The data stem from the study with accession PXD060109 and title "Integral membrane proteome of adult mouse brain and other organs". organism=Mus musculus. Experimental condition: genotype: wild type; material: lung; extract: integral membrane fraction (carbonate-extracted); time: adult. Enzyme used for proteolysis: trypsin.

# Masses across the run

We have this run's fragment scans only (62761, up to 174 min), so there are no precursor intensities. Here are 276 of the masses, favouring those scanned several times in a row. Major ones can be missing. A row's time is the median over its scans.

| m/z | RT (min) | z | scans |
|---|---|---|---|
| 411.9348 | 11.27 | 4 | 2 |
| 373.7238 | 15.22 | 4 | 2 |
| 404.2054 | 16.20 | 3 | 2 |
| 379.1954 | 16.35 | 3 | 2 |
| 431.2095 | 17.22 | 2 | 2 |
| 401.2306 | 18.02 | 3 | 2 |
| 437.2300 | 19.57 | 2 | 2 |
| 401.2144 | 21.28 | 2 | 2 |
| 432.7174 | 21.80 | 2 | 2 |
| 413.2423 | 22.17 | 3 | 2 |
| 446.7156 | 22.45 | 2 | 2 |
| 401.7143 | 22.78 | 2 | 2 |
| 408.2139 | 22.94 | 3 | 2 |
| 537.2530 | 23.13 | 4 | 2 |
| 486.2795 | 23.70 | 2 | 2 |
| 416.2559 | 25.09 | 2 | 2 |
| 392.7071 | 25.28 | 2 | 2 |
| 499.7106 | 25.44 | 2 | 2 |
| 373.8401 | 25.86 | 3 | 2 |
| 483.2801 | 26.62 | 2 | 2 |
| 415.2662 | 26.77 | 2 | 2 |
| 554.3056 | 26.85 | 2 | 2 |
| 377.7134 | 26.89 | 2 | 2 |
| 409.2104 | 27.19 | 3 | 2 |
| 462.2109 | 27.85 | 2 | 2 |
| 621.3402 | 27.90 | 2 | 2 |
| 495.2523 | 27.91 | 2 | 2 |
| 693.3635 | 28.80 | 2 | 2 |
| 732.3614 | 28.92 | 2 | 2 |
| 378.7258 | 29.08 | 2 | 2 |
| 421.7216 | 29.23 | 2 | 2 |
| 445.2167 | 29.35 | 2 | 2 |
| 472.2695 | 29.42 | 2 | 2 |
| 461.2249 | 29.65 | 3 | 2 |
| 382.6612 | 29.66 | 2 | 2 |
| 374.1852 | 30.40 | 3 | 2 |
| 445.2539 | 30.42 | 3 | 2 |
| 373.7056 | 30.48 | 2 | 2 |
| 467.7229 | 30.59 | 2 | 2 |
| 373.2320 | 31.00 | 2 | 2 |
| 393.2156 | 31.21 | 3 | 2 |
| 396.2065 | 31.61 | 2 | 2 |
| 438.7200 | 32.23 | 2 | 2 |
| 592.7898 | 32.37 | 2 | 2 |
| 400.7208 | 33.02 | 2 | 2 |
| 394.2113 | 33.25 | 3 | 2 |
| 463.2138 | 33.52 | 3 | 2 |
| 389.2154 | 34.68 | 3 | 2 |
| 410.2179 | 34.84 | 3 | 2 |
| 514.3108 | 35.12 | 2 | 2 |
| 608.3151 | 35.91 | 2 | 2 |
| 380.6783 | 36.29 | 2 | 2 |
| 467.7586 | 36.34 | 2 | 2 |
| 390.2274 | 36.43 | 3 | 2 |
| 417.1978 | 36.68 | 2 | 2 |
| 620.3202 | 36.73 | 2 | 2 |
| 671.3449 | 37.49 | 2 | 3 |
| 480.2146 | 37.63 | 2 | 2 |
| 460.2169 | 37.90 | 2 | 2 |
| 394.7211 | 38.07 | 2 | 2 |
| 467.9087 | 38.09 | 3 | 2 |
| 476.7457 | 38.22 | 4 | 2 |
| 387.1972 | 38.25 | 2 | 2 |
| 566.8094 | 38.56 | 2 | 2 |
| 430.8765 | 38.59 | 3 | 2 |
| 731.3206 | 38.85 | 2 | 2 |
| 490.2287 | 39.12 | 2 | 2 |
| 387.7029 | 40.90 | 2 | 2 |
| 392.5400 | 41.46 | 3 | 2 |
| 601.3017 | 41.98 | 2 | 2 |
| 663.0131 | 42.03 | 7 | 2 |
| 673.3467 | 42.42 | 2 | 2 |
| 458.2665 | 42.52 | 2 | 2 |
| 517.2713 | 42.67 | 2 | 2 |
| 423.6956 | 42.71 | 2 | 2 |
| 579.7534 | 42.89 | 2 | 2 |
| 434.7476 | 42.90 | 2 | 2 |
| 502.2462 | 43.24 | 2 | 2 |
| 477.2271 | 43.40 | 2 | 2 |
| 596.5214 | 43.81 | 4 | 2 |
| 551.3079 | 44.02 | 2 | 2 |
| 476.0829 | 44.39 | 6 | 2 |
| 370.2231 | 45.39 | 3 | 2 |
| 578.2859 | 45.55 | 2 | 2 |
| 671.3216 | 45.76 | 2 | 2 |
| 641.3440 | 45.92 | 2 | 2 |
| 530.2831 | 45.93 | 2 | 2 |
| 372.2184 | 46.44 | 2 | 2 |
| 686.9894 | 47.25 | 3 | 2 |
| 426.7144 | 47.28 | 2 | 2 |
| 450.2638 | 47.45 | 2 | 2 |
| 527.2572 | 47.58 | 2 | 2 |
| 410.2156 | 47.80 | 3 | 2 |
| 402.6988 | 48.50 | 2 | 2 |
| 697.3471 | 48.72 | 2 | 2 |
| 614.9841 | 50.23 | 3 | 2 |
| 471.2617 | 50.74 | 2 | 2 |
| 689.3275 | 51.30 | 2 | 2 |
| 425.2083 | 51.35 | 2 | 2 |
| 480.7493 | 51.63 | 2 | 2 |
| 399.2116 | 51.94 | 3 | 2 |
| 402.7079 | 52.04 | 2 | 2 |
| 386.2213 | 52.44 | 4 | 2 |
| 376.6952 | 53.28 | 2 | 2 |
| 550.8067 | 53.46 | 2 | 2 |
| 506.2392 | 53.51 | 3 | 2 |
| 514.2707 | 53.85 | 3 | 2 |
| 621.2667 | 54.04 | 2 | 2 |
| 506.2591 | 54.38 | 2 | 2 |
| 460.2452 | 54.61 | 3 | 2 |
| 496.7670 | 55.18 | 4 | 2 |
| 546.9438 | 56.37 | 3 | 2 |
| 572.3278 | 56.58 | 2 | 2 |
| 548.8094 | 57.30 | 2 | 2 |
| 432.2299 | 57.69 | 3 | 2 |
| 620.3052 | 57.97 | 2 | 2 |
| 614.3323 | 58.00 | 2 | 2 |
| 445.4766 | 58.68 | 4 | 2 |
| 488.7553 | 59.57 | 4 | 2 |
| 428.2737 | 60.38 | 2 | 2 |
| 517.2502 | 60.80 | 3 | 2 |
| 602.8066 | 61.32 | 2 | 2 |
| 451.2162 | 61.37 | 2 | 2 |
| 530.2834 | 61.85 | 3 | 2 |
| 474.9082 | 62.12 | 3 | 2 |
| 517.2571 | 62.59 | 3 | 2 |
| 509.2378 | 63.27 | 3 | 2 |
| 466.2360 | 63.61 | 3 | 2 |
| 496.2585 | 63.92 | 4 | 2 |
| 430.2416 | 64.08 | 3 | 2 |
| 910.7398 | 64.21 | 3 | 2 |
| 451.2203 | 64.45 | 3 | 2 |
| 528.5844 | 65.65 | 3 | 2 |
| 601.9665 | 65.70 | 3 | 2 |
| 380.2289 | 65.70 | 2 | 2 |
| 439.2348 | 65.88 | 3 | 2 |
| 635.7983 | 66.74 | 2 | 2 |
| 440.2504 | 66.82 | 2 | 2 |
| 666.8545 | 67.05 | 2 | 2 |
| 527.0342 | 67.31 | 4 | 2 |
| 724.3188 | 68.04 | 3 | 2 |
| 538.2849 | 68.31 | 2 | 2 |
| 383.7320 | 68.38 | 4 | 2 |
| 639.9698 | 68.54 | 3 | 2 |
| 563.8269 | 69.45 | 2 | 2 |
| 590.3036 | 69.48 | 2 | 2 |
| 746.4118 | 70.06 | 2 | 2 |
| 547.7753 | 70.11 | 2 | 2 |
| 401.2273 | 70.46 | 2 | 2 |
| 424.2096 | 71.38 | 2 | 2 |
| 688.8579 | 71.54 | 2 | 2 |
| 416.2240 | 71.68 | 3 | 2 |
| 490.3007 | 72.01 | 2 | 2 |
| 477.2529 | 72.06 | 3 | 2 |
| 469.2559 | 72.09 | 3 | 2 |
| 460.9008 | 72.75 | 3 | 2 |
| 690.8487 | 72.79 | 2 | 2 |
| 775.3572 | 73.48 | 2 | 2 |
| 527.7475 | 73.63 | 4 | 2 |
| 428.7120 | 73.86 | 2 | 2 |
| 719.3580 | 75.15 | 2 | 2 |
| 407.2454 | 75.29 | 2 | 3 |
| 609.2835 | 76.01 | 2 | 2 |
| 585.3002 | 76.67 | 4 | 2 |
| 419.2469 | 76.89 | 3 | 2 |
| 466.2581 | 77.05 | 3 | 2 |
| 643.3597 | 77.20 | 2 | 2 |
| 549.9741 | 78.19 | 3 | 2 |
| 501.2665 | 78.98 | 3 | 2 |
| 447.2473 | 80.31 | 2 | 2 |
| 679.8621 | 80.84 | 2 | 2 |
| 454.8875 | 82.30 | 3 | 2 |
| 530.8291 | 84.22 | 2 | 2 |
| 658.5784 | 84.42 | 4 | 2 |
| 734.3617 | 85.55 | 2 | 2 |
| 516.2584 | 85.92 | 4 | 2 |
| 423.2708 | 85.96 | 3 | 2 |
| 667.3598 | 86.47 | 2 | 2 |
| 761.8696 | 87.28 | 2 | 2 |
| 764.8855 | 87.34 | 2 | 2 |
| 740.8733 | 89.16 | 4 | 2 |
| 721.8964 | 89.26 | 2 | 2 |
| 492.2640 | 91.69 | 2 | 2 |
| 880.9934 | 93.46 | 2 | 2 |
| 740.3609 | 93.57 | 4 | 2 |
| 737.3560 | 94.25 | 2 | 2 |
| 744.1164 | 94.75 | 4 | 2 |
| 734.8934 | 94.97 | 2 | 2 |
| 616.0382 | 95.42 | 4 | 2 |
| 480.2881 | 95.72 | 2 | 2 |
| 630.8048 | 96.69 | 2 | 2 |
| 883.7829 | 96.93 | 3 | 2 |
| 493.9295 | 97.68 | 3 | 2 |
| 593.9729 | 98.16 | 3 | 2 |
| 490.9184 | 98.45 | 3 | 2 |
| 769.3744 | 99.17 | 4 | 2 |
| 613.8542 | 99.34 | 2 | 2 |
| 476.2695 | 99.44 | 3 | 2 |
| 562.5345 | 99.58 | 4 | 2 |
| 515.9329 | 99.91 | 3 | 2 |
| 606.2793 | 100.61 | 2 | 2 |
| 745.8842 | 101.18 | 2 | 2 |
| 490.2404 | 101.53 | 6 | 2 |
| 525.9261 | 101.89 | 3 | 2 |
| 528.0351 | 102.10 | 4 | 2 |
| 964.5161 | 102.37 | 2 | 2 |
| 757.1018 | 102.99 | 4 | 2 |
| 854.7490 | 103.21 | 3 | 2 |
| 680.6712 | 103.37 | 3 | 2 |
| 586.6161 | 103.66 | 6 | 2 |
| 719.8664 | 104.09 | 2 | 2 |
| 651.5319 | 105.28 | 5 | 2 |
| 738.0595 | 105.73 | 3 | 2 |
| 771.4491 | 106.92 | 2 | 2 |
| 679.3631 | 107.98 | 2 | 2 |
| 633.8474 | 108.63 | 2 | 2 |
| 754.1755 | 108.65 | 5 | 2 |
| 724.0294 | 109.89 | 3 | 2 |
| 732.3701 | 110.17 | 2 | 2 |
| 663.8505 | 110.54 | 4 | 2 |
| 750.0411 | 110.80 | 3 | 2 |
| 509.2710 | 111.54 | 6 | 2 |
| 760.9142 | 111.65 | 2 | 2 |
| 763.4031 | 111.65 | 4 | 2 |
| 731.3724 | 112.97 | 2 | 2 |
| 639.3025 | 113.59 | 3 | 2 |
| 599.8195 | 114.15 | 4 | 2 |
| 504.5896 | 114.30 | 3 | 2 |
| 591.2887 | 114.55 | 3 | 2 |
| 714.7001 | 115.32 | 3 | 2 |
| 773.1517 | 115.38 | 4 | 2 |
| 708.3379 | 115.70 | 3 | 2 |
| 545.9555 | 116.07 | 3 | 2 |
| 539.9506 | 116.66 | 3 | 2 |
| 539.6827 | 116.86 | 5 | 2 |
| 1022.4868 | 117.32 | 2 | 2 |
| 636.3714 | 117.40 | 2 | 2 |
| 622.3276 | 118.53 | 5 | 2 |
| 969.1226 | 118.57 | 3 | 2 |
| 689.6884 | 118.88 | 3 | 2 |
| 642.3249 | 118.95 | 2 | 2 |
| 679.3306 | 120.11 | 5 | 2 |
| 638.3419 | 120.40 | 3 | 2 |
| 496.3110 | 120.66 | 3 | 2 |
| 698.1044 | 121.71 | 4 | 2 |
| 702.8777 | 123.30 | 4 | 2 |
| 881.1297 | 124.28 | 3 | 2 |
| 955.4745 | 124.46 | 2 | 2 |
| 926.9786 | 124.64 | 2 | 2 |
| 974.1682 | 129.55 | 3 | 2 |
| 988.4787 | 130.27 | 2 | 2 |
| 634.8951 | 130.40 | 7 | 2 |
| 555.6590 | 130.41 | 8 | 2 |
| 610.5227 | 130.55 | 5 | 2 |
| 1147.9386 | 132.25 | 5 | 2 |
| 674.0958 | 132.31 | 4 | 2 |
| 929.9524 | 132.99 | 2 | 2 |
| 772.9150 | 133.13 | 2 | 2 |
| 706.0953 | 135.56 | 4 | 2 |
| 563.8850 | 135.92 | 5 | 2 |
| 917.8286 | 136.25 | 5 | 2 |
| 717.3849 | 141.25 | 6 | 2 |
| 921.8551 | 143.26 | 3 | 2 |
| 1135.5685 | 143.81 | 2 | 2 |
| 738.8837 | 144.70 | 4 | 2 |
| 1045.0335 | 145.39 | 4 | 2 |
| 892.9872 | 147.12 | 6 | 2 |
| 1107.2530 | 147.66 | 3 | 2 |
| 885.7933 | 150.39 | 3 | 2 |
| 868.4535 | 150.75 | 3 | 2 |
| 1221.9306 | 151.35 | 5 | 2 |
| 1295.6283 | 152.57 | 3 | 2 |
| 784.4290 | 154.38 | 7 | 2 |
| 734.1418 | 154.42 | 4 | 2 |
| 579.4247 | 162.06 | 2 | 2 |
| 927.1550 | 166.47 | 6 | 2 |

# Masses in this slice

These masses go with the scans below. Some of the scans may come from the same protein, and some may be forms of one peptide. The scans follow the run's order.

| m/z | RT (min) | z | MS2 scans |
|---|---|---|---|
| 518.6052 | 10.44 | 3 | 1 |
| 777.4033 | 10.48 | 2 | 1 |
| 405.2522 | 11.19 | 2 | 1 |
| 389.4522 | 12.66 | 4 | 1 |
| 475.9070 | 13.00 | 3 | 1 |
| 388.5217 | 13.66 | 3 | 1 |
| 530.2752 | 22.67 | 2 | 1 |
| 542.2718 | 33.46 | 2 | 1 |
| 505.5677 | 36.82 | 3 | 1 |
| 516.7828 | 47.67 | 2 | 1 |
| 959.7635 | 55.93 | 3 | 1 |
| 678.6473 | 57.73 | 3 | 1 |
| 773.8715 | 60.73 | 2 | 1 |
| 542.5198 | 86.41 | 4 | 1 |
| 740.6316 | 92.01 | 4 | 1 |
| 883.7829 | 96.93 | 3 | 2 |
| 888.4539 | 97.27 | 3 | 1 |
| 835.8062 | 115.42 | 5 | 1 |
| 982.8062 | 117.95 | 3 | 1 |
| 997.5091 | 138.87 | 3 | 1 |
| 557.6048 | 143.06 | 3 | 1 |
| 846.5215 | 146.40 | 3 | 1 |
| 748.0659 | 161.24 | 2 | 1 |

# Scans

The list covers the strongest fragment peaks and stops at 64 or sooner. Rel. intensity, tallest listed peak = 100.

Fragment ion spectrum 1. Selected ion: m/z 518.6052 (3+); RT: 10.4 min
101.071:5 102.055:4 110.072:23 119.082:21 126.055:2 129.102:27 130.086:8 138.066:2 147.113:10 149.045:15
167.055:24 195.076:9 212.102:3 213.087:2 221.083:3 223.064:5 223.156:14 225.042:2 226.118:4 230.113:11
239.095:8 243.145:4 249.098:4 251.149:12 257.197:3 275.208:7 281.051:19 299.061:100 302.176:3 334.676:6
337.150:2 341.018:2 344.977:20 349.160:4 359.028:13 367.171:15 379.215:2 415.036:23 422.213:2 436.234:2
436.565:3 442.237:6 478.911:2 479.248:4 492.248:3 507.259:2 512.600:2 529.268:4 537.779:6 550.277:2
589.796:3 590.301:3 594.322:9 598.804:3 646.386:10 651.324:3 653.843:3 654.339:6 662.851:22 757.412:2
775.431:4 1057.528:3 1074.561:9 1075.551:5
Shortlist: {"TQHIGNQEENKKK": "99%"}
Protein: Receptor-type tyrosine-protein phosphatase C (Ptprc, P06800)
Peak labels: 101.07 -> immonium Q; 102.06 -> immonium E; 110.07 -> immonium H; 129.10 -> y1-H2O; 130.09 -> y1-NH3; 147.11 -> y1; 212.10 -> b2-H2O; 213.09 -> b2-NH3; 230.11 -> b2; 257.20 -> y2-H2O; 275.21 -> y2; 349.16 -> b3-H2O; 367.17 -> b3; 379.22 -> y6-H2O++; 422.21 -> HIGN internal; 442.24 -> y11+++; 512.60 -> prec-H2O+++; 529.27 -> y9-NH3++; 537.78 -> y9++; 594.32 -> y10++; 646.39 -> y5; 651.32 -> b6; 653.84 -> y11-H2O++; 654.34 -> y11-NH3++; 662.85 -> y11++; 757.41 -> y6-H2O; 775.43 -> y6; 1057.53 -> y9-NH3; 1074.56 -> y9

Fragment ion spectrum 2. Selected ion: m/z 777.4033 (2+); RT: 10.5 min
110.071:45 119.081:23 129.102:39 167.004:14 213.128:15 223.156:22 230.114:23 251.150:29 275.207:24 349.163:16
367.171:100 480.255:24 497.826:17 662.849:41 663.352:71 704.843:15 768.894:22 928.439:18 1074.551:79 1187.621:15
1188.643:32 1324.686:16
Same neutral mass as scan 1, in a different charge state and at about the same time. Shared peaks include that scan's b2, b3, y2, y9 and y11++.
Shortlist: {"TQHIGNQEENKKK": "90%"}
Protein: Receptor-type tyrosine-protein phosphatase C (Ptprc, P06800)
Peak labels: 110.07 -> immonium H; 129.10 -> y1-H2O; 223.16 -> HI-CO internal; 230.11 -> b2; 251.15 -> HI internal; 275.21 -> y2; 349.16 -> b3-H2O; 367.17 -> b3; 480.26 -> b4; 662.85 -> y11++; 768.89 -> prec-NH3++; 1074.55 -> y9; 1324.69 -> y11

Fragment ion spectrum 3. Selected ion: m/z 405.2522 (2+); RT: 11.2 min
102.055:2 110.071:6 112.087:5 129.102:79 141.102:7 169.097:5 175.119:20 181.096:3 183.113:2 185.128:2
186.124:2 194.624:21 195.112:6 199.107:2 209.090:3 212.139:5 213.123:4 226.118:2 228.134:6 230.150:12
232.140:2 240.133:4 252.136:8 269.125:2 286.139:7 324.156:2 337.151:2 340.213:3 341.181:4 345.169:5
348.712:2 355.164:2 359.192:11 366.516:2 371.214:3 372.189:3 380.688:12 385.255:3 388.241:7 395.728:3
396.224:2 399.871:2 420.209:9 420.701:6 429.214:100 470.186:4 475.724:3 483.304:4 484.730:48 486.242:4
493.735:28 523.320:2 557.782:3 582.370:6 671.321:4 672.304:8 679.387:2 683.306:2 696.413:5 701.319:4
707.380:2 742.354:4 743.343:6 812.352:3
Shortlist: {"LNVAHKK": "90%"}
Protein: Receptor-type tyrosine-protein phosphatase C (Ptprc, P06800)
Peak labels: 110.07 -> immonium H; 129.10 -> y1-H2O; 228.13 -> b2; 348.71 -> y6++; 483.30 -> y4; 582.37 -> y5; 679.39 -> y6-NH3; 696.41 -> y6

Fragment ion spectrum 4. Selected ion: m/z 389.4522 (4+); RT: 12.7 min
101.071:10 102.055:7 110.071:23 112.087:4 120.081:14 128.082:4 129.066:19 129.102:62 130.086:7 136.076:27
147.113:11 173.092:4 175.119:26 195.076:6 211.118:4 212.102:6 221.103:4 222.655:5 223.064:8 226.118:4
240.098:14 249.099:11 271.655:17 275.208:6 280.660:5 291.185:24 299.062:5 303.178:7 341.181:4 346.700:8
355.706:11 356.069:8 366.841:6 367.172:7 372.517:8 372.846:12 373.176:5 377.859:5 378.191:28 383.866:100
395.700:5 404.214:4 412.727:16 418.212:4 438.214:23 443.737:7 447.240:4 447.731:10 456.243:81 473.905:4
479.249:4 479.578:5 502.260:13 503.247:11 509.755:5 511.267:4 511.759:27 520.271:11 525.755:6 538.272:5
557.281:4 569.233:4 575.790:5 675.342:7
Shortlist: {"TQHIGN(+0.98)QEENKKK": "40%", "TQHIGNQEEN(+0.98)KKK": "25%", "TQHIGNQ(+0.98)EENKKK": "15%"}
The site of the modification is ambiguous.
Protein: Receptor-type tyrosine-protein phosphatase C (Ptprc, P06800), if the peptide is right
Peak labels, assuming the first: 101.07 -> immonium Q; 102.06 -> immonium E; 110.07 -> immonium H; 129.10 -> y1-H2O; 130.09 -> y1-NH3; 147.11 -> y1; 212.10 -> b2-H2O; 275.21 -> y2; 367.17 -> b3; 443.74 -> y7-NH3++; 538.27 -> y9++

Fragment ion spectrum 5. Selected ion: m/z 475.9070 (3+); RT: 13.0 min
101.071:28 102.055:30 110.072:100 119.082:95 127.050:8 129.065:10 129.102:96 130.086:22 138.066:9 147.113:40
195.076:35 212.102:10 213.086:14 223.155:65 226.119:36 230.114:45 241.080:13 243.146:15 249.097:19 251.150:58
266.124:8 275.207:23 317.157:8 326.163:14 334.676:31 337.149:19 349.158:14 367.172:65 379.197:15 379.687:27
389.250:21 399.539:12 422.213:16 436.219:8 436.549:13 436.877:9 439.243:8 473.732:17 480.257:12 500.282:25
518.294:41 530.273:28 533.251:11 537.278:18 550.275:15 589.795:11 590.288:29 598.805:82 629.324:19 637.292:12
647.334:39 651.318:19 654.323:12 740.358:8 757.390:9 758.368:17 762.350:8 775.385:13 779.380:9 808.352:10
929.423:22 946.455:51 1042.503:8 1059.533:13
Relative to scan 2, the neutral mass is about 128.09 Da lighter. Shared peaks include scan 2's b2, b3, b4 and y2. Shifted by that mass, divided by the ion's charge: scan 2's y9 to 946.46 (y8 here), y11++ to 598.81 (y10++ here).
Shortlist: {"TQHIGNQEENKK": "99%"}
Protein: Receptor-type tyrosine-protein phosphatase C (Ptprc, P06800)
Peak labels: 101.07 -> immonium Q; 102.06 -> immonium E; 110.07 -> immonium H; 129.10 -> y1-H2O; 130.09 -> y1-NH3; 147.11 -> y1; 212.10 -> b2-H2O; 213.09 -> b2-NH3; 223.16 -> HI-CO internal; 230.11 -> b2; 243.15 -> NK internal; 251.15 -> HI internal; 266.12 -> QH internal; 275.21 -> y2; 317.16 -> b6-H2O++; 326.16 -> b6++; 349.16 -> b3-H2O; 367.17 -> b3; 379.20 -> y6-H2O++; 379.69 -> y6-NH3++; 389.25 -> y3; 399.54 -> y10+++; 422.21 -> HIGN internal; 436.22 -> y7-H2O++; 473.73 -> y8++; 480.26 -> b4; 500.28 -> y4-H2O; 518.29 -> y4; 530.27 -> y9++; 537.28 -> b5; 589.80 -> y10-H2O++; 590.29 -> y10-NH3++; 598.81 -> y10++; 629.32 -> y5-H2O; 647.33 -> y5; 651.32 -> b6; 654.32 -> y11-NH3++; 757.39 -> y6-H2O; 758.37 -> y6-NH3; 762.35 -> b7-NH3; 775.39 -> y6; 779.38 -> b7; 929.42 -> y8-NH3; 946.46 -> y8; 1042.50 -> y9-NH3; 1059.53 -> y9

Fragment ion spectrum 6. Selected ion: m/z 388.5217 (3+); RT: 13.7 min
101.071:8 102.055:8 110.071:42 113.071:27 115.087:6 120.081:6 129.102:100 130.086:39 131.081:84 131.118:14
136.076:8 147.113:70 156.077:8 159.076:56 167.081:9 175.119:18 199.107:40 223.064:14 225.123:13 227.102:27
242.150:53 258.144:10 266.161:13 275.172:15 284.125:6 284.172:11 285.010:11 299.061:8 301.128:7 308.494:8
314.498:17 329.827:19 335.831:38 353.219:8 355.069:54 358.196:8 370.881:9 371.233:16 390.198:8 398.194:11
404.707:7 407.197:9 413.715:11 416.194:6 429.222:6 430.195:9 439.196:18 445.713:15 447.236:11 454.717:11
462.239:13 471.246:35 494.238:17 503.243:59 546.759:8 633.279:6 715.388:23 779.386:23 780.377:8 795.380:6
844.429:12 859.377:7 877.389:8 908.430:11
Shortlist: {"ASPEGM(+15.99)KYHK": "99%"}
Protein: Receptor-type tyrosine-protein phosphatase C (Ptprc, P06800)
Peak labels: 102.06 -> immonium E; 110.07 -> immonium H; 129.10 -> y1-H2O; 130.09 -> y1-NH3; 131.08 -> a2; 136.08 -> immonium Y; 147.11 -> y1; 159.08 -> b2; 266.16 -> y2-H2O; 284.13 -> PEG internal; 284.17 -> y2; 335.83 -> y8+++; 358.20 -> y6-CH4SO++; 390.20 -> y6++; 429.22 -> y3-H2O; 445.71 -> y7-H2O++; 447.24 -> y3; 454.72 -> y7++; 471.25 -> y8-CH4SO++; 494.24 -> y8-H2O++; 503.24 -> y8++; 546.76 -> y9++; 715.39 -> y6-CH4SO; 779.39 -> y6; 844.43 -> y7-CH4SO; 908.43 -> y7

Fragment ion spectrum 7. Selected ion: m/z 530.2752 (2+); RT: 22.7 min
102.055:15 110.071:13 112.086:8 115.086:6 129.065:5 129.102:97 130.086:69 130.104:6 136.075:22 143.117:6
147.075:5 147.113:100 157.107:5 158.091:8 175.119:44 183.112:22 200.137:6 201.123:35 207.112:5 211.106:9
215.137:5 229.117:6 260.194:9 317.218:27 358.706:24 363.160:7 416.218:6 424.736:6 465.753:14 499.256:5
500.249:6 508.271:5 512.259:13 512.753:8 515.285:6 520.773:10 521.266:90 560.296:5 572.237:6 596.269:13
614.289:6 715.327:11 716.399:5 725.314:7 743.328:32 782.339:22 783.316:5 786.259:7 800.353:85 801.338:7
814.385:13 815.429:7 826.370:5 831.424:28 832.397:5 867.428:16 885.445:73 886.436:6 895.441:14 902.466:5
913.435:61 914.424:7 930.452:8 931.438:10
Shortlist: {"EVDRNEGLK": "99%"}
Protein: Ras-related protein Rab-18 (Rab18, P35293)
Peak labels: 102.06 -> a1; 112.09 -> immonium R-NH3; 129.10 -> y1-H2O; 130.09 -> y1-NH3; 130.10 -> y1-H2O M+1; 147.11 -> y1; 201.12 -> a2; 211.11 -> b2-H2O; 229.12 -> b2; 260.19 -> y2; 317.22 -> y3; 358.71 -> y6++; 363.16 -> b6-H2O++; 416.22 -> y7++; 465.75 -> y8++; 500.25 -> b4; 521.27 -> prec-H2O++; 560.30 -> y5; 596.27 -> b5-H2O; 614.29 -> b5; 716.40 -> y6; 725.31 -> b6-H2O; 743.33 -> b6; 782.34 -> b7-H2O; 783.32 -> b7-NH3; 800.35 -> b7; 831.42 -> y7; 885.45 -> a8; 913.44 -> b8

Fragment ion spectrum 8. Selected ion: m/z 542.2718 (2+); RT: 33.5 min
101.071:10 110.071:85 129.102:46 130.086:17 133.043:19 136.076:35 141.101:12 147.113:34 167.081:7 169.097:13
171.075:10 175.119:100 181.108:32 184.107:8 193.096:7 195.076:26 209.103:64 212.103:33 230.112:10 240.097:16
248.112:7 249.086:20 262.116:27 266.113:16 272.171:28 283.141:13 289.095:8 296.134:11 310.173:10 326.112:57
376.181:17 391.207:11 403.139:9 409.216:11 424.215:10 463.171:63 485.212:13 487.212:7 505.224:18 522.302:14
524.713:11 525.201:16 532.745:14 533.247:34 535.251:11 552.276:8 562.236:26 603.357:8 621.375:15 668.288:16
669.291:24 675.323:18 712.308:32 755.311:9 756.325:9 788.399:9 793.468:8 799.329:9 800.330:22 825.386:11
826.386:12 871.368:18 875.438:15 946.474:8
Shortlist: {"HASILVHC(+47.98)R": "90%"}
Protein: Receptor-type tyrosine-protein phosphatase C (Ptprc, P06800)
Peak labels: 110.07 -> immonium H; 175.12 -> y1; 181.11 -> a2; 209.10 -> b2; 296.13 -> b3; 326.11 -> y2; 391.21 -> b4-H2O; 409.22 -> b4; 463.17 -> y3; 522.30 -> b5; 562.24 -> y4; 603.36 -> b6-H2O; 621.38 -> b6; 675.32 -> y5; 788.40 -> y6; 875.44 -> y7; 946.47 -> y8

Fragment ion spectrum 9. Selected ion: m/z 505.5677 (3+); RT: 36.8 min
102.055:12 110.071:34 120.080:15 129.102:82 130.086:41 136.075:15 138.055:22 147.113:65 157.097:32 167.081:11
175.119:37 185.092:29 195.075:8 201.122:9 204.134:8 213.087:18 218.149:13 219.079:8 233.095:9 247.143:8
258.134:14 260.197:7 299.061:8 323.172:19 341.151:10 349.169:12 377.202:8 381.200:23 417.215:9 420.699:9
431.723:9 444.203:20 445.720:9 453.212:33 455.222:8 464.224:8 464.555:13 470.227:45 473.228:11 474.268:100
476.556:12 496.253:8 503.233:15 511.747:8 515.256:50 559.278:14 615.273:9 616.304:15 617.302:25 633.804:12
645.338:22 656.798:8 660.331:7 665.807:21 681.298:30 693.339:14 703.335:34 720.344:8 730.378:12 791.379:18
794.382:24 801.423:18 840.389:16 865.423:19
Shortlist: {"SPTEM(+15.99)LHSTPAGDR": "99%"}
Protein: Transmembrane protein 41B (Tmem41b, Q8K1A5)
Peak labels: 102.06 -> immonium E; 110.07 -> immonium H; 157.10 -> a2; 167.08 -> b2-H2O; 175.12 -> y1; 185.09 -> b2; 258.13 -> y5++; 420.70 -> y8++; 444.20 -> y12+++; 476.56 -> y13+++; 515.26 -> y5; 616.30 -> y6; 633.80 -> y12-CH4SO++; 656.80 -> y12-H2O++; 665.81 -> y12++; 703.34 -> y7; 840.39 -> y8

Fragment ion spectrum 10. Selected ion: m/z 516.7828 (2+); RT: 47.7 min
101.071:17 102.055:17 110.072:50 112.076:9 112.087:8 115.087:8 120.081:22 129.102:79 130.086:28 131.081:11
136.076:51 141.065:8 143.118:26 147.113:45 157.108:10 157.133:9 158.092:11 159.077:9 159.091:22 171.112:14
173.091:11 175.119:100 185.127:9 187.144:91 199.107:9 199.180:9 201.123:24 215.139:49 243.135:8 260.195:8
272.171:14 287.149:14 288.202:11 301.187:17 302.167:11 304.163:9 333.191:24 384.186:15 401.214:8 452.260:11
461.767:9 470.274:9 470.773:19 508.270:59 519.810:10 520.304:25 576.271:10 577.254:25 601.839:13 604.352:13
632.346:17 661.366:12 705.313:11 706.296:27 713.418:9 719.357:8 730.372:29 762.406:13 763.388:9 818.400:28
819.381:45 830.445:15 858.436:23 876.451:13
Shortlist: {"RNTFIPER": "99%"}
Protein: Receptor-type tyrosine-protein phosphatase C (Ptprc, P06800)
Peak labels: 102.06 -> immonium E; 112.09 -> immonium R-NH3; 120.08 -> immonium F; 157.11 -> y1-H2O; 158.09 -> y1-NH3; 175.12 -> y1; 304.16 -> y2; 384.19 -> y3-NH3; 401.21 -> y3; 508.27 -> prec-NH3++; 604.35 -> a5; 632.35 -> b5; 661.37 -> y5; 762.41 -> y6; 830.45 -> a7; 858.44 -> b7; 876.45 -> y7

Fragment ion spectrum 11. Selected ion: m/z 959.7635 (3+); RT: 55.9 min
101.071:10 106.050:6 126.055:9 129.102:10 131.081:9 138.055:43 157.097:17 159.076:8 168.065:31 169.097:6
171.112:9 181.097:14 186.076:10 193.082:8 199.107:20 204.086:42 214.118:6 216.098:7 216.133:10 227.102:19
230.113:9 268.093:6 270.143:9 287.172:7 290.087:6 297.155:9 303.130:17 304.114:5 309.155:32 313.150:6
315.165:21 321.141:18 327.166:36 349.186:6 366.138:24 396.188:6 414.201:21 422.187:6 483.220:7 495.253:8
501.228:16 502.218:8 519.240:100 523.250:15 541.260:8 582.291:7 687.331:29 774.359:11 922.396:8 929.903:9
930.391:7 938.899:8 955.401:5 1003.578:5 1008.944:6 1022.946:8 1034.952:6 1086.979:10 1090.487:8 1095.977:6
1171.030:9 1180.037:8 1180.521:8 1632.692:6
Shortlist: {"GVGTPEPTNSAEEPEHAANGSASPAPTQSS": "90%"}
Protein: Receptor-type tyrosine-protein phosphatase C (Ptprc, P06800)
Peak labels: 101.07 -> immonium Q; 106.05 -> y1; 129.10 -> a2; 131.08 -> GT-CO internal; 157.10 -> b2; 159.08 -> GT internal; 169.10 -> PA internal; 171.11 -> TP-CO internal; 181.10 -> TP-H2O internal; 193.08 -> y2; 199.11 -> TP internal; 214.12 -> b3; 216.10 -> TN internal; 227.10 -> PE internal; 230.11 -> TQ internal; 270.14 -> APT internal; 287.17 -> a4; 297.16 -> b4-H2O; 303.13 -> y3-H2O; 304.11 -> y3-NH3; 309.16 -> PTQ-H2O internal; 313.15 -> PTN internal; 315.17 -> b4; 321.14 -> y3; 327.17 -> PTQ internal; 414.20 -> PTQS internal; 422.19 -> y4; 495.25 -> PAPTQ internal; 501.23 -> y5-H2O; 502.22 -> y5-NH3; 519.24 -> y5; 523.25 -> b6-H2O; 541.26 -> b6; 582.29 -> PAPTQS internal; 687.33 -> y7; 774.36 -> y8; 1086.98 -> b23-H2O++; 1095.98 -> b23++; 1171.03 -> b25-H2O++; 1180.04 -> b25++; 1632.69 -> b16

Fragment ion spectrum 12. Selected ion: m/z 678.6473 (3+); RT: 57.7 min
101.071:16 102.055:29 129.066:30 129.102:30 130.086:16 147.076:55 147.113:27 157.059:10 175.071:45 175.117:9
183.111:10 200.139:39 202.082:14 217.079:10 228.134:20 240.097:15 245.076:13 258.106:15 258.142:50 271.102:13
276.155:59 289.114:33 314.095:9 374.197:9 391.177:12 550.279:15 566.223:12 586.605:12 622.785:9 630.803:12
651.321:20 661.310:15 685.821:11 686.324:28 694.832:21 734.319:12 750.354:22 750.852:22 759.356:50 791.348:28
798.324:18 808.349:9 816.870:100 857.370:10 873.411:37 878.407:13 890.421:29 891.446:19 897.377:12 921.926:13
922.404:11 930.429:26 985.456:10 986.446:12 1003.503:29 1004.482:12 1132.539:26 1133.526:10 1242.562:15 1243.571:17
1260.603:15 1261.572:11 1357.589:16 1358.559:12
Shortlist: {"SSNLDEQQELVERDDEK": "99%"}
Protein: Receptor-type tyrosine-protein phosphatase C (Ptprc, P06800)
Peak labels: 101.07 -> immonium Q; 102.06 -> immonium E; 129.10 -> y1-H2O; 130.09 -> y1-NH3; 147.08 -> a2; 147.11 -> y1; 157.06 -> b2-H2O; 175.07 -> b2; 200.14 -> NL-CO internal; 202.08 -> SN internal; 228.13 -> NL internal; 240.10 -> EQ-H2O internal; 245.08 -> DE internal; 258.11 -> EQ internal; 258.14 -> y2-H2O; 271.10 -> b3-H2O; 276.16 -> y2; 289.11 -> b3; 391.18 -> y3; 630.80 -> y10++; 685.82 -> y11-H2O++; 686.32 -> y11-NH3++; 694.83 -> y11++; 750.35 -> y12-H2O++; 750.85 -> y12-NH3++; 759.36 -> y12++; 791.35 -> y6; 808.35 -> y13-NH3++; 816.87 -> y13++; 873.41 -> y14++; 890.42 -> y7; 921.93 -> y15-NH3++; 930.43 -> y15++; 1003.50 -> y8; 1132.54 -> y9; 1243.57 -> b11; 1260.60 -> y10

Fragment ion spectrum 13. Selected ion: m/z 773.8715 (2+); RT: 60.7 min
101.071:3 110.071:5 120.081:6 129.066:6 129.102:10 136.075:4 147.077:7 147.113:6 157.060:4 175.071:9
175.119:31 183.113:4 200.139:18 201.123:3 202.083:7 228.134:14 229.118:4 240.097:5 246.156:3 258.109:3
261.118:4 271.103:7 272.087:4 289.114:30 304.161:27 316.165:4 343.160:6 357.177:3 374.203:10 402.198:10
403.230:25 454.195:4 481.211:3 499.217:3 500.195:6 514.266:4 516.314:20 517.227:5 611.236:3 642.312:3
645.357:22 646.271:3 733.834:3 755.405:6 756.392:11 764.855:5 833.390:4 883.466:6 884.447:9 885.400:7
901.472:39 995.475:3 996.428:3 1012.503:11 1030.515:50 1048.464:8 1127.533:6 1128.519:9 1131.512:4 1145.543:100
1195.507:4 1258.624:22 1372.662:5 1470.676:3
Compared with scan 12, the neutral mass is about 487.19 Da lighter. The peaks in common include that scan's b2 and b3. Moved by the same mass: scan 12's y6 to 304.16 (y2 here), y7 to 403.23 (y3 here), y8 to 516.31 (y4 here), y9 to 645.36 (y5 here).
Shortlist: {"SSNLDEQQELVER": "99%"}
Protein: Receptor-type tyrosine-protein phosphatase C (Ptprc, P06800)
Peak labels: 101.07 -> immonium Q; 147.08 -> a2; 157.06 -> b2-H2O; 175.07 -> b2; 175.12 -> y1; 200.14 -> NL-CO internal; 201.12 -> LD-CO internal; 202.08 -> SN internal; 228.13 -> NL internal; 229.12 -> LD internal; 240.10 -> EQ-H2O internal; 258.11 -> EQ internal; 261.12 -> a3; 271.10 -> b3-H2O; 272.09 -> b3-NH3; 289.11 -> b3; 304.16 -> y2; 343.16 -> NLD internal; 374.20 -> a4; 402.20 -> b4; 403.23 -> y3; 499.22 -> b5-H2O; 500.20 -> b5-NH3; 516.31 -> y4; 517.23 -> b5; 645.36 -> y5; 646.27 -> b6; 755.41 -> y6-H2O; 756.39 -> y6-NH3; 883.47 -> y7-H2O; 884.45 -> y7-NH3; 901.47 -> y7; 1012.50 -> y8-H2O; 1030.52 -> y8; 1127.53 -> y9-H2O; 1128.52 -> y9-NH3; 1145.54 -> y9; 1258.62 -> y10; 1372.66 -> y11

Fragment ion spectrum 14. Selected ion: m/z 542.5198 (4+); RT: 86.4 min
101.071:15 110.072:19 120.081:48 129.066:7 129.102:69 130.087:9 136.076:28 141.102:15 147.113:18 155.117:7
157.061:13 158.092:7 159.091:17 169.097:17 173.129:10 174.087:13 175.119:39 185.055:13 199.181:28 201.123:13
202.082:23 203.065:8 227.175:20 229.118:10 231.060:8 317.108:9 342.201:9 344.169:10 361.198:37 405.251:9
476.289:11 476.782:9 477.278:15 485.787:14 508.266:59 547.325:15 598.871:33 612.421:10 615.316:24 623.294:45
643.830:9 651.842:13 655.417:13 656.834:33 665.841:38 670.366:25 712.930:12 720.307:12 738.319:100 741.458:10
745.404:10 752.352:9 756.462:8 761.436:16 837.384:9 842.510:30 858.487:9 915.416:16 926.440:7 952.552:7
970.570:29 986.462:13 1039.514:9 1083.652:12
Shortlist: {"KYIAAQGPRDETVDDFWR": "99%"}
Protein: Receptor-type tyrosine-protein phosphatase C (Ptprc, P06800)
Peak labels: 101.07 -> immonium Q; 120.08 -> immonium F; 136.08 -> immonium Y; 158.09 -> y1-NH3; 159.09 -> immonium W; 173.13 -> TV-CO internal; 175.12 -> y1; 201.12 -> TV internal; 203.07 -> DD-CO internal; 231.06 -> DD internal; 344.17 -> y2-NH3; 361.20 -> y2; 405.25 -> b3; 476.29 -> b4; 508.27 -> y3; 547.33 -> b5; 615.32 -> b11++; 623.29 -> y4; 656.83 -> b12-H2O++; 665.84 -> b12++; 720.31 -> y5-H2O; 738.32 -> y5; 837.38 -> y6

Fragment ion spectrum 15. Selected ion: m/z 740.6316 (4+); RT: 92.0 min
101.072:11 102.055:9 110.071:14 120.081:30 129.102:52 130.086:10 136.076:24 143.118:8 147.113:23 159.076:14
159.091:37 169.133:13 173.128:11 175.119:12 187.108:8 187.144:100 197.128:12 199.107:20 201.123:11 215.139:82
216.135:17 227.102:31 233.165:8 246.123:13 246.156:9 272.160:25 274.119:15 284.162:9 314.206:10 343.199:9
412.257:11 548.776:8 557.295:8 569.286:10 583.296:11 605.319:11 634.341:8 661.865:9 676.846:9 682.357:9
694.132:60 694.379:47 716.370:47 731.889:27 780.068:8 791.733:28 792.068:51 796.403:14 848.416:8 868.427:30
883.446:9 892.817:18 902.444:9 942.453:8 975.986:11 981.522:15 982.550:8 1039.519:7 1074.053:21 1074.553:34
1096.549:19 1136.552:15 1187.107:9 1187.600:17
Shortlist: {"TLVSWPEPVSKPESASKPHGYVLC(+57.02)YK": "99%"}
Protein: Receptor-type tyrosine-protein phosphatase C (Ptprc, P06800)
Peak labels: 102.06 -> immonium E; 110.07 -> immonium H; 129.10 -> y1-H2O; 130.09 -> y1-NH3; 136.08 -> immonium Y; 147.11 -> y1; 159.08 -> SA internal; 159.09 -> immonium W; 187.11 -> VS internal; 187.14 -> a2; 197.13 -> b2-H2O; 199.11 -> PE-CO internal; 215.14 -> b2; 216.14 -> SK internal; 227.10 -> PE internal; 246.12 -> SW-CO internal; 274.12 -> SW internal; 284.16 -> PVS internal; 314.21 -> b3; 412.26 -> PVSK internal; 583.30 -> y4; 682.36 -> y5; 716.37 -> y19+++; 791.73 -> y21+++; 792.07 -> y21+++ M+1; 796.40 -> b15-NH3++; 868.43 -> y15++; 902.44 -> y7; 975.99 -> y17++; 1039.52 -> y8; 1074.05 -> y19++; 1074.55 -> y19++ M+1; 1096.55 -> b10; 1136.55 -> y9; 1187.11 -> y21++; 1187.60 -> y21++ M+1

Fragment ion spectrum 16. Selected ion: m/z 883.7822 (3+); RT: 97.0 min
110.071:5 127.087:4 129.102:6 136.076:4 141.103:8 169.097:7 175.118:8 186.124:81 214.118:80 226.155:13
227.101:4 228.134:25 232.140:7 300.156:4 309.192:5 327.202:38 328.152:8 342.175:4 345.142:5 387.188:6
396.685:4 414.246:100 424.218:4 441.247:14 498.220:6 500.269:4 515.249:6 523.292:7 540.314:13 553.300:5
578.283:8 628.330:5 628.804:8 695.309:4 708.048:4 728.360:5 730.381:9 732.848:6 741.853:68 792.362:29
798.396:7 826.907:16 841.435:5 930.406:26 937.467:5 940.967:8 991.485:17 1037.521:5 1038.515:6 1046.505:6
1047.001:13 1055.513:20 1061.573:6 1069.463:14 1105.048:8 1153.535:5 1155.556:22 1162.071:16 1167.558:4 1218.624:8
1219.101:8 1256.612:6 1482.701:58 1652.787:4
Shortlist: {"NVINVQTDLGIPETPKPSC(+57.02)GDPAAR": "99%"}
Protein: Receptor-type tyrosine-protein phosphatase C (Ptprc, P06800)
Peak labels: 141.10 -> PA-CO internal; 169.10 -> PA internal; 175.12 -> y1; 186.12 -> a2; 214.12 -> b2; 226.16 -> PK internal; 227.10 -> PE internal; 228.13 -> IN internal; 309.19 -> b3-H2O; 327.20 -> b3; 328.15 -> PET internal; 342.18 -> NVQ internal; 345.14 -> QTD internal; 387.19 -> TDLG internal; 414.25 -> y4; 424.22 -> b4-NH3; 441.25 -> b4; 523.29 -> b5-NH3; 540.31 -> b5; 553.30 -> PETPK internal; 578.28 -> y11++; 628.80 -> y12++; 732.85 -> y14-H2O++; 741.85 -> y14++; 798.40 -> y15++; 826.91 -> y16++; 930.41 -> y9; 940.97 -> y18++; 991.49 -> y19++; 1037.52 -> b10-NH3; 1038.52 -> b10-NH3 M+1; 1046.51 -> y20-H2O++; 1047.00 -> y20-NH3++; 1055.51 -> y20++; 1105.05 -> y21++; 1155.56 -> y11; 1162.07 -> y22++; 1256.61 -> y12; 1482.70 -> y14

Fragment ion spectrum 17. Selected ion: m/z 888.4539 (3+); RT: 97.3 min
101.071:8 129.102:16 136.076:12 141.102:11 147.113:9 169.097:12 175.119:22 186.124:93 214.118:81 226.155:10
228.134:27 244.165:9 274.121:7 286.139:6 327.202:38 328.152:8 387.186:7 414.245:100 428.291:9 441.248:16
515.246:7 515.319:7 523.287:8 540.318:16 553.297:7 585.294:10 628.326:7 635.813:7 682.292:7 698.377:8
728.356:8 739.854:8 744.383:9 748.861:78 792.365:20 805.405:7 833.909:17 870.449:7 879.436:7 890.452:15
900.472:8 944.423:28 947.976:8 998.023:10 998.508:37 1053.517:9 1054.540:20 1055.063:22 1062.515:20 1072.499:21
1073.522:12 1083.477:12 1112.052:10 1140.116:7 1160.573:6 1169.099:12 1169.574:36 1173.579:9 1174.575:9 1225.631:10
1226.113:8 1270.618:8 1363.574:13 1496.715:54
Shortlist: none found

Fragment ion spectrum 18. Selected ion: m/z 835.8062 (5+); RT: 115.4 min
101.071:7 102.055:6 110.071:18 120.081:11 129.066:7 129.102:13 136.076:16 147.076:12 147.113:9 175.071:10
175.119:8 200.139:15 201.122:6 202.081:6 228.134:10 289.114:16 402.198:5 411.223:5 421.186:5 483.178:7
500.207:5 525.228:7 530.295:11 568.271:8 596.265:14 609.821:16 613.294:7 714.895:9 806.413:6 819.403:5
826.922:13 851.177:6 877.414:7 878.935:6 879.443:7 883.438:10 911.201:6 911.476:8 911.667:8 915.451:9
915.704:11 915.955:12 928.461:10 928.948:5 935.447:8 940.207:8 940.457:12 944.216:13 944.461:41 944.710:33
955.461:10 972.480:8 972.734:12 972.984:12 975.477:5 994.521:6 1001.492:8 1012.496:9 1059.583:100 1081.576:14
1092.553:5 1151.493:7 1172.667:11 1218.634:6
Compared with scan 12, this peptide measures about 2141.07 Da heavier. The peaks in common include that scan's b2, b3 and y1.
Shortlist: {"SSNLDEQQELVERDDEKQLM(+15.99)DVEPIHSDILLETYK": "90%"}
Protein: Receptor-type tyrosine-protein phosphatase C (Ptprc, P06800)
Peak labels: 101.07 -> immonium Q; 102.06 -> immonium E; 110.07 -> immonium H; 129.10 -> y1-H2O; 136.08 -> immonium Y; 147.08 -> a2; 147.11 -> y1; 175.07 -> b2; 289.11 -> b3; 402.20 -> b4; 411.22 -> y3; 609.82 -> y10++; 714.90 -> y12++; 806.41 -> y20+++; 1081.58 -> y9; 1218.63 -> y10

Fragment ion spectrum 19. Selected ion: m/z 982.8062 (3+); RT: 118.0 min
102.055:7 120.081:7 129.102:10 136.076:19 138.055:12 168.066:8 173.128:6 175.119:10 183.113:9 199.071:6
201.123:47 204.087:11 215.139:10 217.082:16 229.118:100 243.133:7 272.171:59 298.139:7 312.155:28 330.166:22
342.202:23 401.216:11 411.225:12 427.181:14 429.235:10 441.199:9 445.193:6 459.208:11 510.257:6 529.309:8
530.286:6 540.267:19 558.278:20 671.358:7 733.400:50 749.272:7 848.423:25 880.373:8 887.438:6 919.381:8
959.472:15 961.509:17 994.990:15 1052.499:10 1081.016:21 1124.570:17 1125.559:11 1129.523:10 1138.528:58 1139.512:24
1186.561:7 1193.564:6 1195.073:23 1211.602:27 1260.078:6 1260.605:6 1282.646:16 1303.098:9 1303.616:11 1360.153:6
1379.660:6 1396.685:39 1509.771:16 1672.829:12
Shortlist: {"VELSEIN(+0.98)GDAGSTYINASYIDGFKEPR": "99%"}
Protein: Receptor-type tyrosine-protein phosphatase C (Ptprc, P06800)
Peak labels: 102.06 -> immonium E; 120.08 -> immonium F; 136.08 -> immonium Y; 175.12 -> y1; 199.07 -> SE-H2O internal; 201.12 -> a2; 215.14 -> EL-CO internal; 217.08 -> SE internal; 229.12 -> b2; 243.13 -> EL internal; 272.17 -> y2; 312.16 -> ELS-H2O internal; 330.17 -> ELS internal; 342.20 -> b3; 401.22 -> y3; 411.23 -> b4-H2O; 429.24 -> b4; 445.19 -> SEIN(+0.98) internal; 459.21 -> ELSE internal; 529.31 -> y4; 540.27 -> b5-H2O; 558.28 -> b5; 671.36 -> b6; 733.40 -> y6; 848.42 -> y7; 887.44 -> y15++; 959.47 -> y17++; 961.51 -> y8; 994.99 -> y18++; 1052.50 -> y19++; 1081.02 -> y20++; 1124.57 -> y9; 1129.52 -> y21-H2O++; 1138.53 -> y21++; 1186.56 -> y22-NH3++; 1195.07 -> y22++; 1211.60 -> y10; 1282.65 -> y11; 1303.10 -> y24++; 1379.66 -> y12-NH3; 1396.69 -> y12; 1509.77 -> y13; 1672.83 -> y14

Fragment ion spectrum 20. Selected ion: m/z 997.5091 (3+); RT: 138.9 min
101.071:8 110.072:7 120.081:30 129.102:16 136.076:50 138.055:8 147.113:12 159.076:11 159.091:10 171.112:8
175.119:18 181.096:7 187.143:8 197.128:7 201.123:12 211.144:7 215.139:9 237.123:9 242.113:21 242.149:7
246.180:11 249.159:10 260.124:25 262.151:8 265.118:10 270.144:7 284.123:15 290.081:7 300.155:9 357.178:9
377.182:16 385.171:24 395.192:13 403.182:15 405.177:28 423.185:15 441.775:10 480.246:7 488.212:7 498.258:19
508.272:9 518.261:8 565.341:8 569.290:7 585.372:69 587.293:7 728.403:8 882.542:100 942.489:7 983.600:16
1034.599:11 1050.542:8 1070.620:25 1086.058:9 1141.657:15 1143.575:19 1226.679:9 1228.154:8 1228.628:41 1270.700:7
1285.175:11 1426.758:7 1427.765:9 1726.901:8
Shortlist: {"TGTYIGIDAMLEGLEAEGKVDVYGYVVK": "90%"}
Protein: Receptor-type tyrosine-protein phosphatase C (Ptprc, P06800)
Peak labels: 129.10 -> y1-H2O; 136.08 -> immonium Y; 147.11 -> y1; 159.08 -> b2; 242.11 -> b3-H2O; 246.18 -> y2; 260.12 -> b3; 300.16 -> IDA internal; 357.18 -> GIDA internal; 395.19 -> a4; 405.18 -> b4-H2O; 423.19 -> b4; 518.26 -> b5-H2O; 565.34 -> y5; 728.40 -> y6; 942.49 -> y8; 1226.68 -> y11; 1426.76 -> y13; 1427.77 -> y13 M+1
Further peaks fit a co-eluting peptide: DSVTLADGPMLSLQSVTFDSAGTYTC(+57.02)EASTPTVPLLSR, 4+, precursor 997.74. Ions: 175.12 -> y1; 262.15 -> y2; 403.18 -> b4; 585.37 -> y5; 882.54 -> y8; 1070.62 -> y10; 1141.66 -> y11; 1270.70 -> y12

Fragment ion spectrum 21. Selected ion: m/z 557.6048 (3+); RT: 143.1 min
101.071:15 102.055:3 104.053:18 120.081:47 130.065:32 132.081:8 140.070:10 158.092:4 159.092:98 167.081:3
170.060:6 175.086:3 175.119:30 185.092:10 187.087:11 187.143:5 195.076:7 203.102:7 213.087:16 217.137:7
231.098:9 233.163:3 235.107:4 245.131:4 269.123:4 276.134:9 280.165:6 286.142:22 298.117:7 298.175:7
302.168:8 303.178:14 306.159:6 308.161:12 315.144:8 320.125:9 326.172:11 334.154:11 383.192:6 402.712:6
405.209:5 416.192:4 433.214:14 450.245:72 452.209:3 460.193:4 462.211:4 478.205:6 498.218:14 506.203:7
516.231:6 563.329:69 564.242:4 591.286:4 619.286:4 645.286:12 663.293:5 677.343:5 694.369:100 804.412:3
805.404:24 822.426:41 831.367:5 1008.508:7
Shortlist: {"ETIGDFWQMIFQR": "99%"}
Protein: Receptor-type tyrosine-protein phosphatase C (Ptprc, P06800)
Peak labels: 101.07 -> immonium Q; 102.06 -> a1; 104.05 -> immonium M; 120.08 -> immonium F; 158.09 -> y1-NH3; 159.09 -> immonium W; 175.12 -> y1; 203.10 -> a2; 213.09 -> b2-H2O; 217.14 -> MI-CO internal; 231.10 -> b2; 245.13 -> MI internal; 276.13 -> FQ internal; 286.14 -> IGD internal; 303.18 -> y2; 306.16 -> FW-CO internal; 315.14 -> WQ internal; 320.13 -> GDF internal; 326.17 -> b3-H2O; 334.15 -> FW internal; 383.19 -> b4-H2O; 433.21 -> y3-NH3; 450.25 -> y3; 462.21 -> FWQ internal; 498.22 -> b5-H2O; 506.20 -> GDFW internal; 516.23 -> b5; 563.33 -> y4; 645.29 -> b6-H2O; 663.29 -> b6; 677.34 -> y5-NH3; 694.37 -> y5; 805.40 -> y6-NH3; 822.43 -> y6; 831.37 -> b7-H2O; 1008.51 -> y7

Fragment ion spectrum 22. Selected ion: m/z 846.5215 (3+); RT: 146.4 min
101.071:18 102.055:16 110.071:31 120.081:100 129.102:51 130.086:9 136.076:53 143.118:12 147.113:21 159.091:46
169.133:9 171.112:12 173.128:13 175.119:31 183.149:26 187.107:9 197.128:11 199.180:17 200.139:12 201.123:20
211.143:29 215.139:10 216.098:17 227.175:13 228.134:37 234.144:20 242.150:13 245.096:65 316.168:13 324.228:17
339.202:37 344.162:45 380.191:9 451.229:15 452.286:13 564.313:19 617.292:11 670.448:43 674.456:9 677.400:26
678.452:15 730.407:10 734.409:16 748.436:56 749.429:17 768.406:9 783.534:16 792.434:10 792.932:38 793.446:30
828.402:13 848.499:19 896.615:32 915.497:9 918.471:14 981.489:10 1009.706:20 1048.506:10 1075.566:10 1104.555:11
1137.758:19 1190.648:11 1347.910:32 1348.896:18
Shortlist: {"EHLALLAVPM(+15.99)VPLQIILPLLISK": "98%"}
Protein: Acetyl-coenzyme A transporter 1 (Slc33a1, Q99J27)
Peak labels: 101.07 -> immonium Q; 102.06 -> a1; 110.07 -> immonium H; 129.10 -> y1-H2O; 130.09 -> y1-NH3; 147.11 -> y1; 234.14 -> y2; 324.23 -> ILP internal; 339.20 -> b6++; 344.16 -> VPM(+15.99) internal; 380.19 -> b3; 451.23 -> b4; 452.29 -> PLQI internal; 564.31 -> b5; 670.45 -> y6; 674.46 -> y12++; 677.40 -> b6; 678.45 -> PLQIIL internal; 748.44 -> b7; 783.53 -> y7; 896.62 -> y8; 1009.71 -> y9; 1137.76 -> y10; 1190.65 -> b11; 1347.91 -> y12

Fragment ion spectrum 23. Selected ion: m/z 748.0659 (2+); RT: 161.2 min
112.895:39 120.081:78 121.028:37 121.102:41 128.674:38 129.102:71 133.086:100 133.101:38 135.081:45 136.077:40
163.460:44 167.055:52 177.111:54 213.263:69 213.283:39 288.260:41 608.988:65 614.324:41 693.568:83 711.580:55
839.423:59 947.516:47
Shortlist: unidentified

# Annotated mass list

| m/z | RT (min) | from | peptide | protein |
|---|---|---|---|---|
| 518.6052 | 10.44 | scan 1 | TQHIGNQEENKKK | Ptprc |
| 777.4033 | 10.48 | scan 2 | TQHIGNQEENKKK | Ptprc |
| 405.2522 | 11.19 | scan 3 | LNVAHKK | Ptprc |
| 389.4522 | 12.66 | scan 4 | TQHIGN(+0.98)QEENKKK (only a guess) | Ptprc, if the peptide is right |
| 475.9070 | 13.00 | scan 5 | TQHIGNQEENKK | Ptprc |
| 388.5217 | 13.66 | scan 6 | ASPEGM(+15.99)KYHK | Ptprc |
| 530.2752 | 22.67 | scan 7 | EVDRNEGLK | Rab18 |
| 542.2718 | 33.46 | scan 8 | HASILVHC(+47.98)R | Ptprc |
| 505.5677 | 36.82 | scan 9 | SPTEM(+15.99)LHSTPAGDR | Tmem41b |
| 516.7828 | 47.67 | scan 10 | RNTFIPER | Ptprc |
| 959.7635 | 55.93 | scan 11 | GVGTPEPTNSAEEPEHAANGSASPAPTQSS | Ptprc |
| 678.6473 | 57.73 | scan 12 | SSNLDEQQELVERDDEK | Ptprc |
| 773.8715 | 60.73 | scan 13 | SSNLDEQQELVER | Ptprc |
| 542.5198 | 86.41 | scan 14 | KYIAAQGPRDETVDDFWR | Ptprc |
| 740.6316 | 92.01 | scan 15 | TLVSWPEPVSKPESASKPHGYVLC(+57.02)YK | Ptprc |
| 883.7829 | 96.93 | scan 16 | NVINVQTDLGIPETPKPSC(+57.02)GDPAAR | Ptprc |
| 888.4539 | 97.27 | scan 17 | unknown | - |
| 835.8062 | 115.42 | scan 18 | SSNLDEQQELVERDDEKQLM(+15.99)DVEPIHSDILLETYK | Ptprc |
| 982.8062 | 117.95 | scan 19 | VELSEIN(+0.98)GDAGSTYINASYIDGFKEPR | Ptprc |
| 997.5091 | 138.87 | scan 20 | TGTYIGIDAMLEGLEAEGKVDVYGYVVK | Ptprc |
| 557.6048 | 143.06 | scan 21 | ETIGDFWQMIFQR | Ptprc |
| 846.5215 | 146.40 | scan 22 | EHLALLAVPM(+15.99)VPLQIILPLLISK | Slc33a1 |
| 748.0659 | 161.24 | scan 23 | unknown | - |

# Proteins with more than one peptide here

- Scans 1, 2, 3, 5, 6, 8, 10, 11, 12, 13, 14, 15, 16, 18, 19, 20 and 21: 16 peptides of Receptor-type tyrosine-protein phosphatase C (Ptprc, P06800). These scans cover residues 331-338, 366-390, 392-417, 598-632, 683-727, 786-792, 849-876, 948-960, 1030-1042, 1140-1158 and 1264-1293 of its 1293 residues. Scan 4 may belong here too.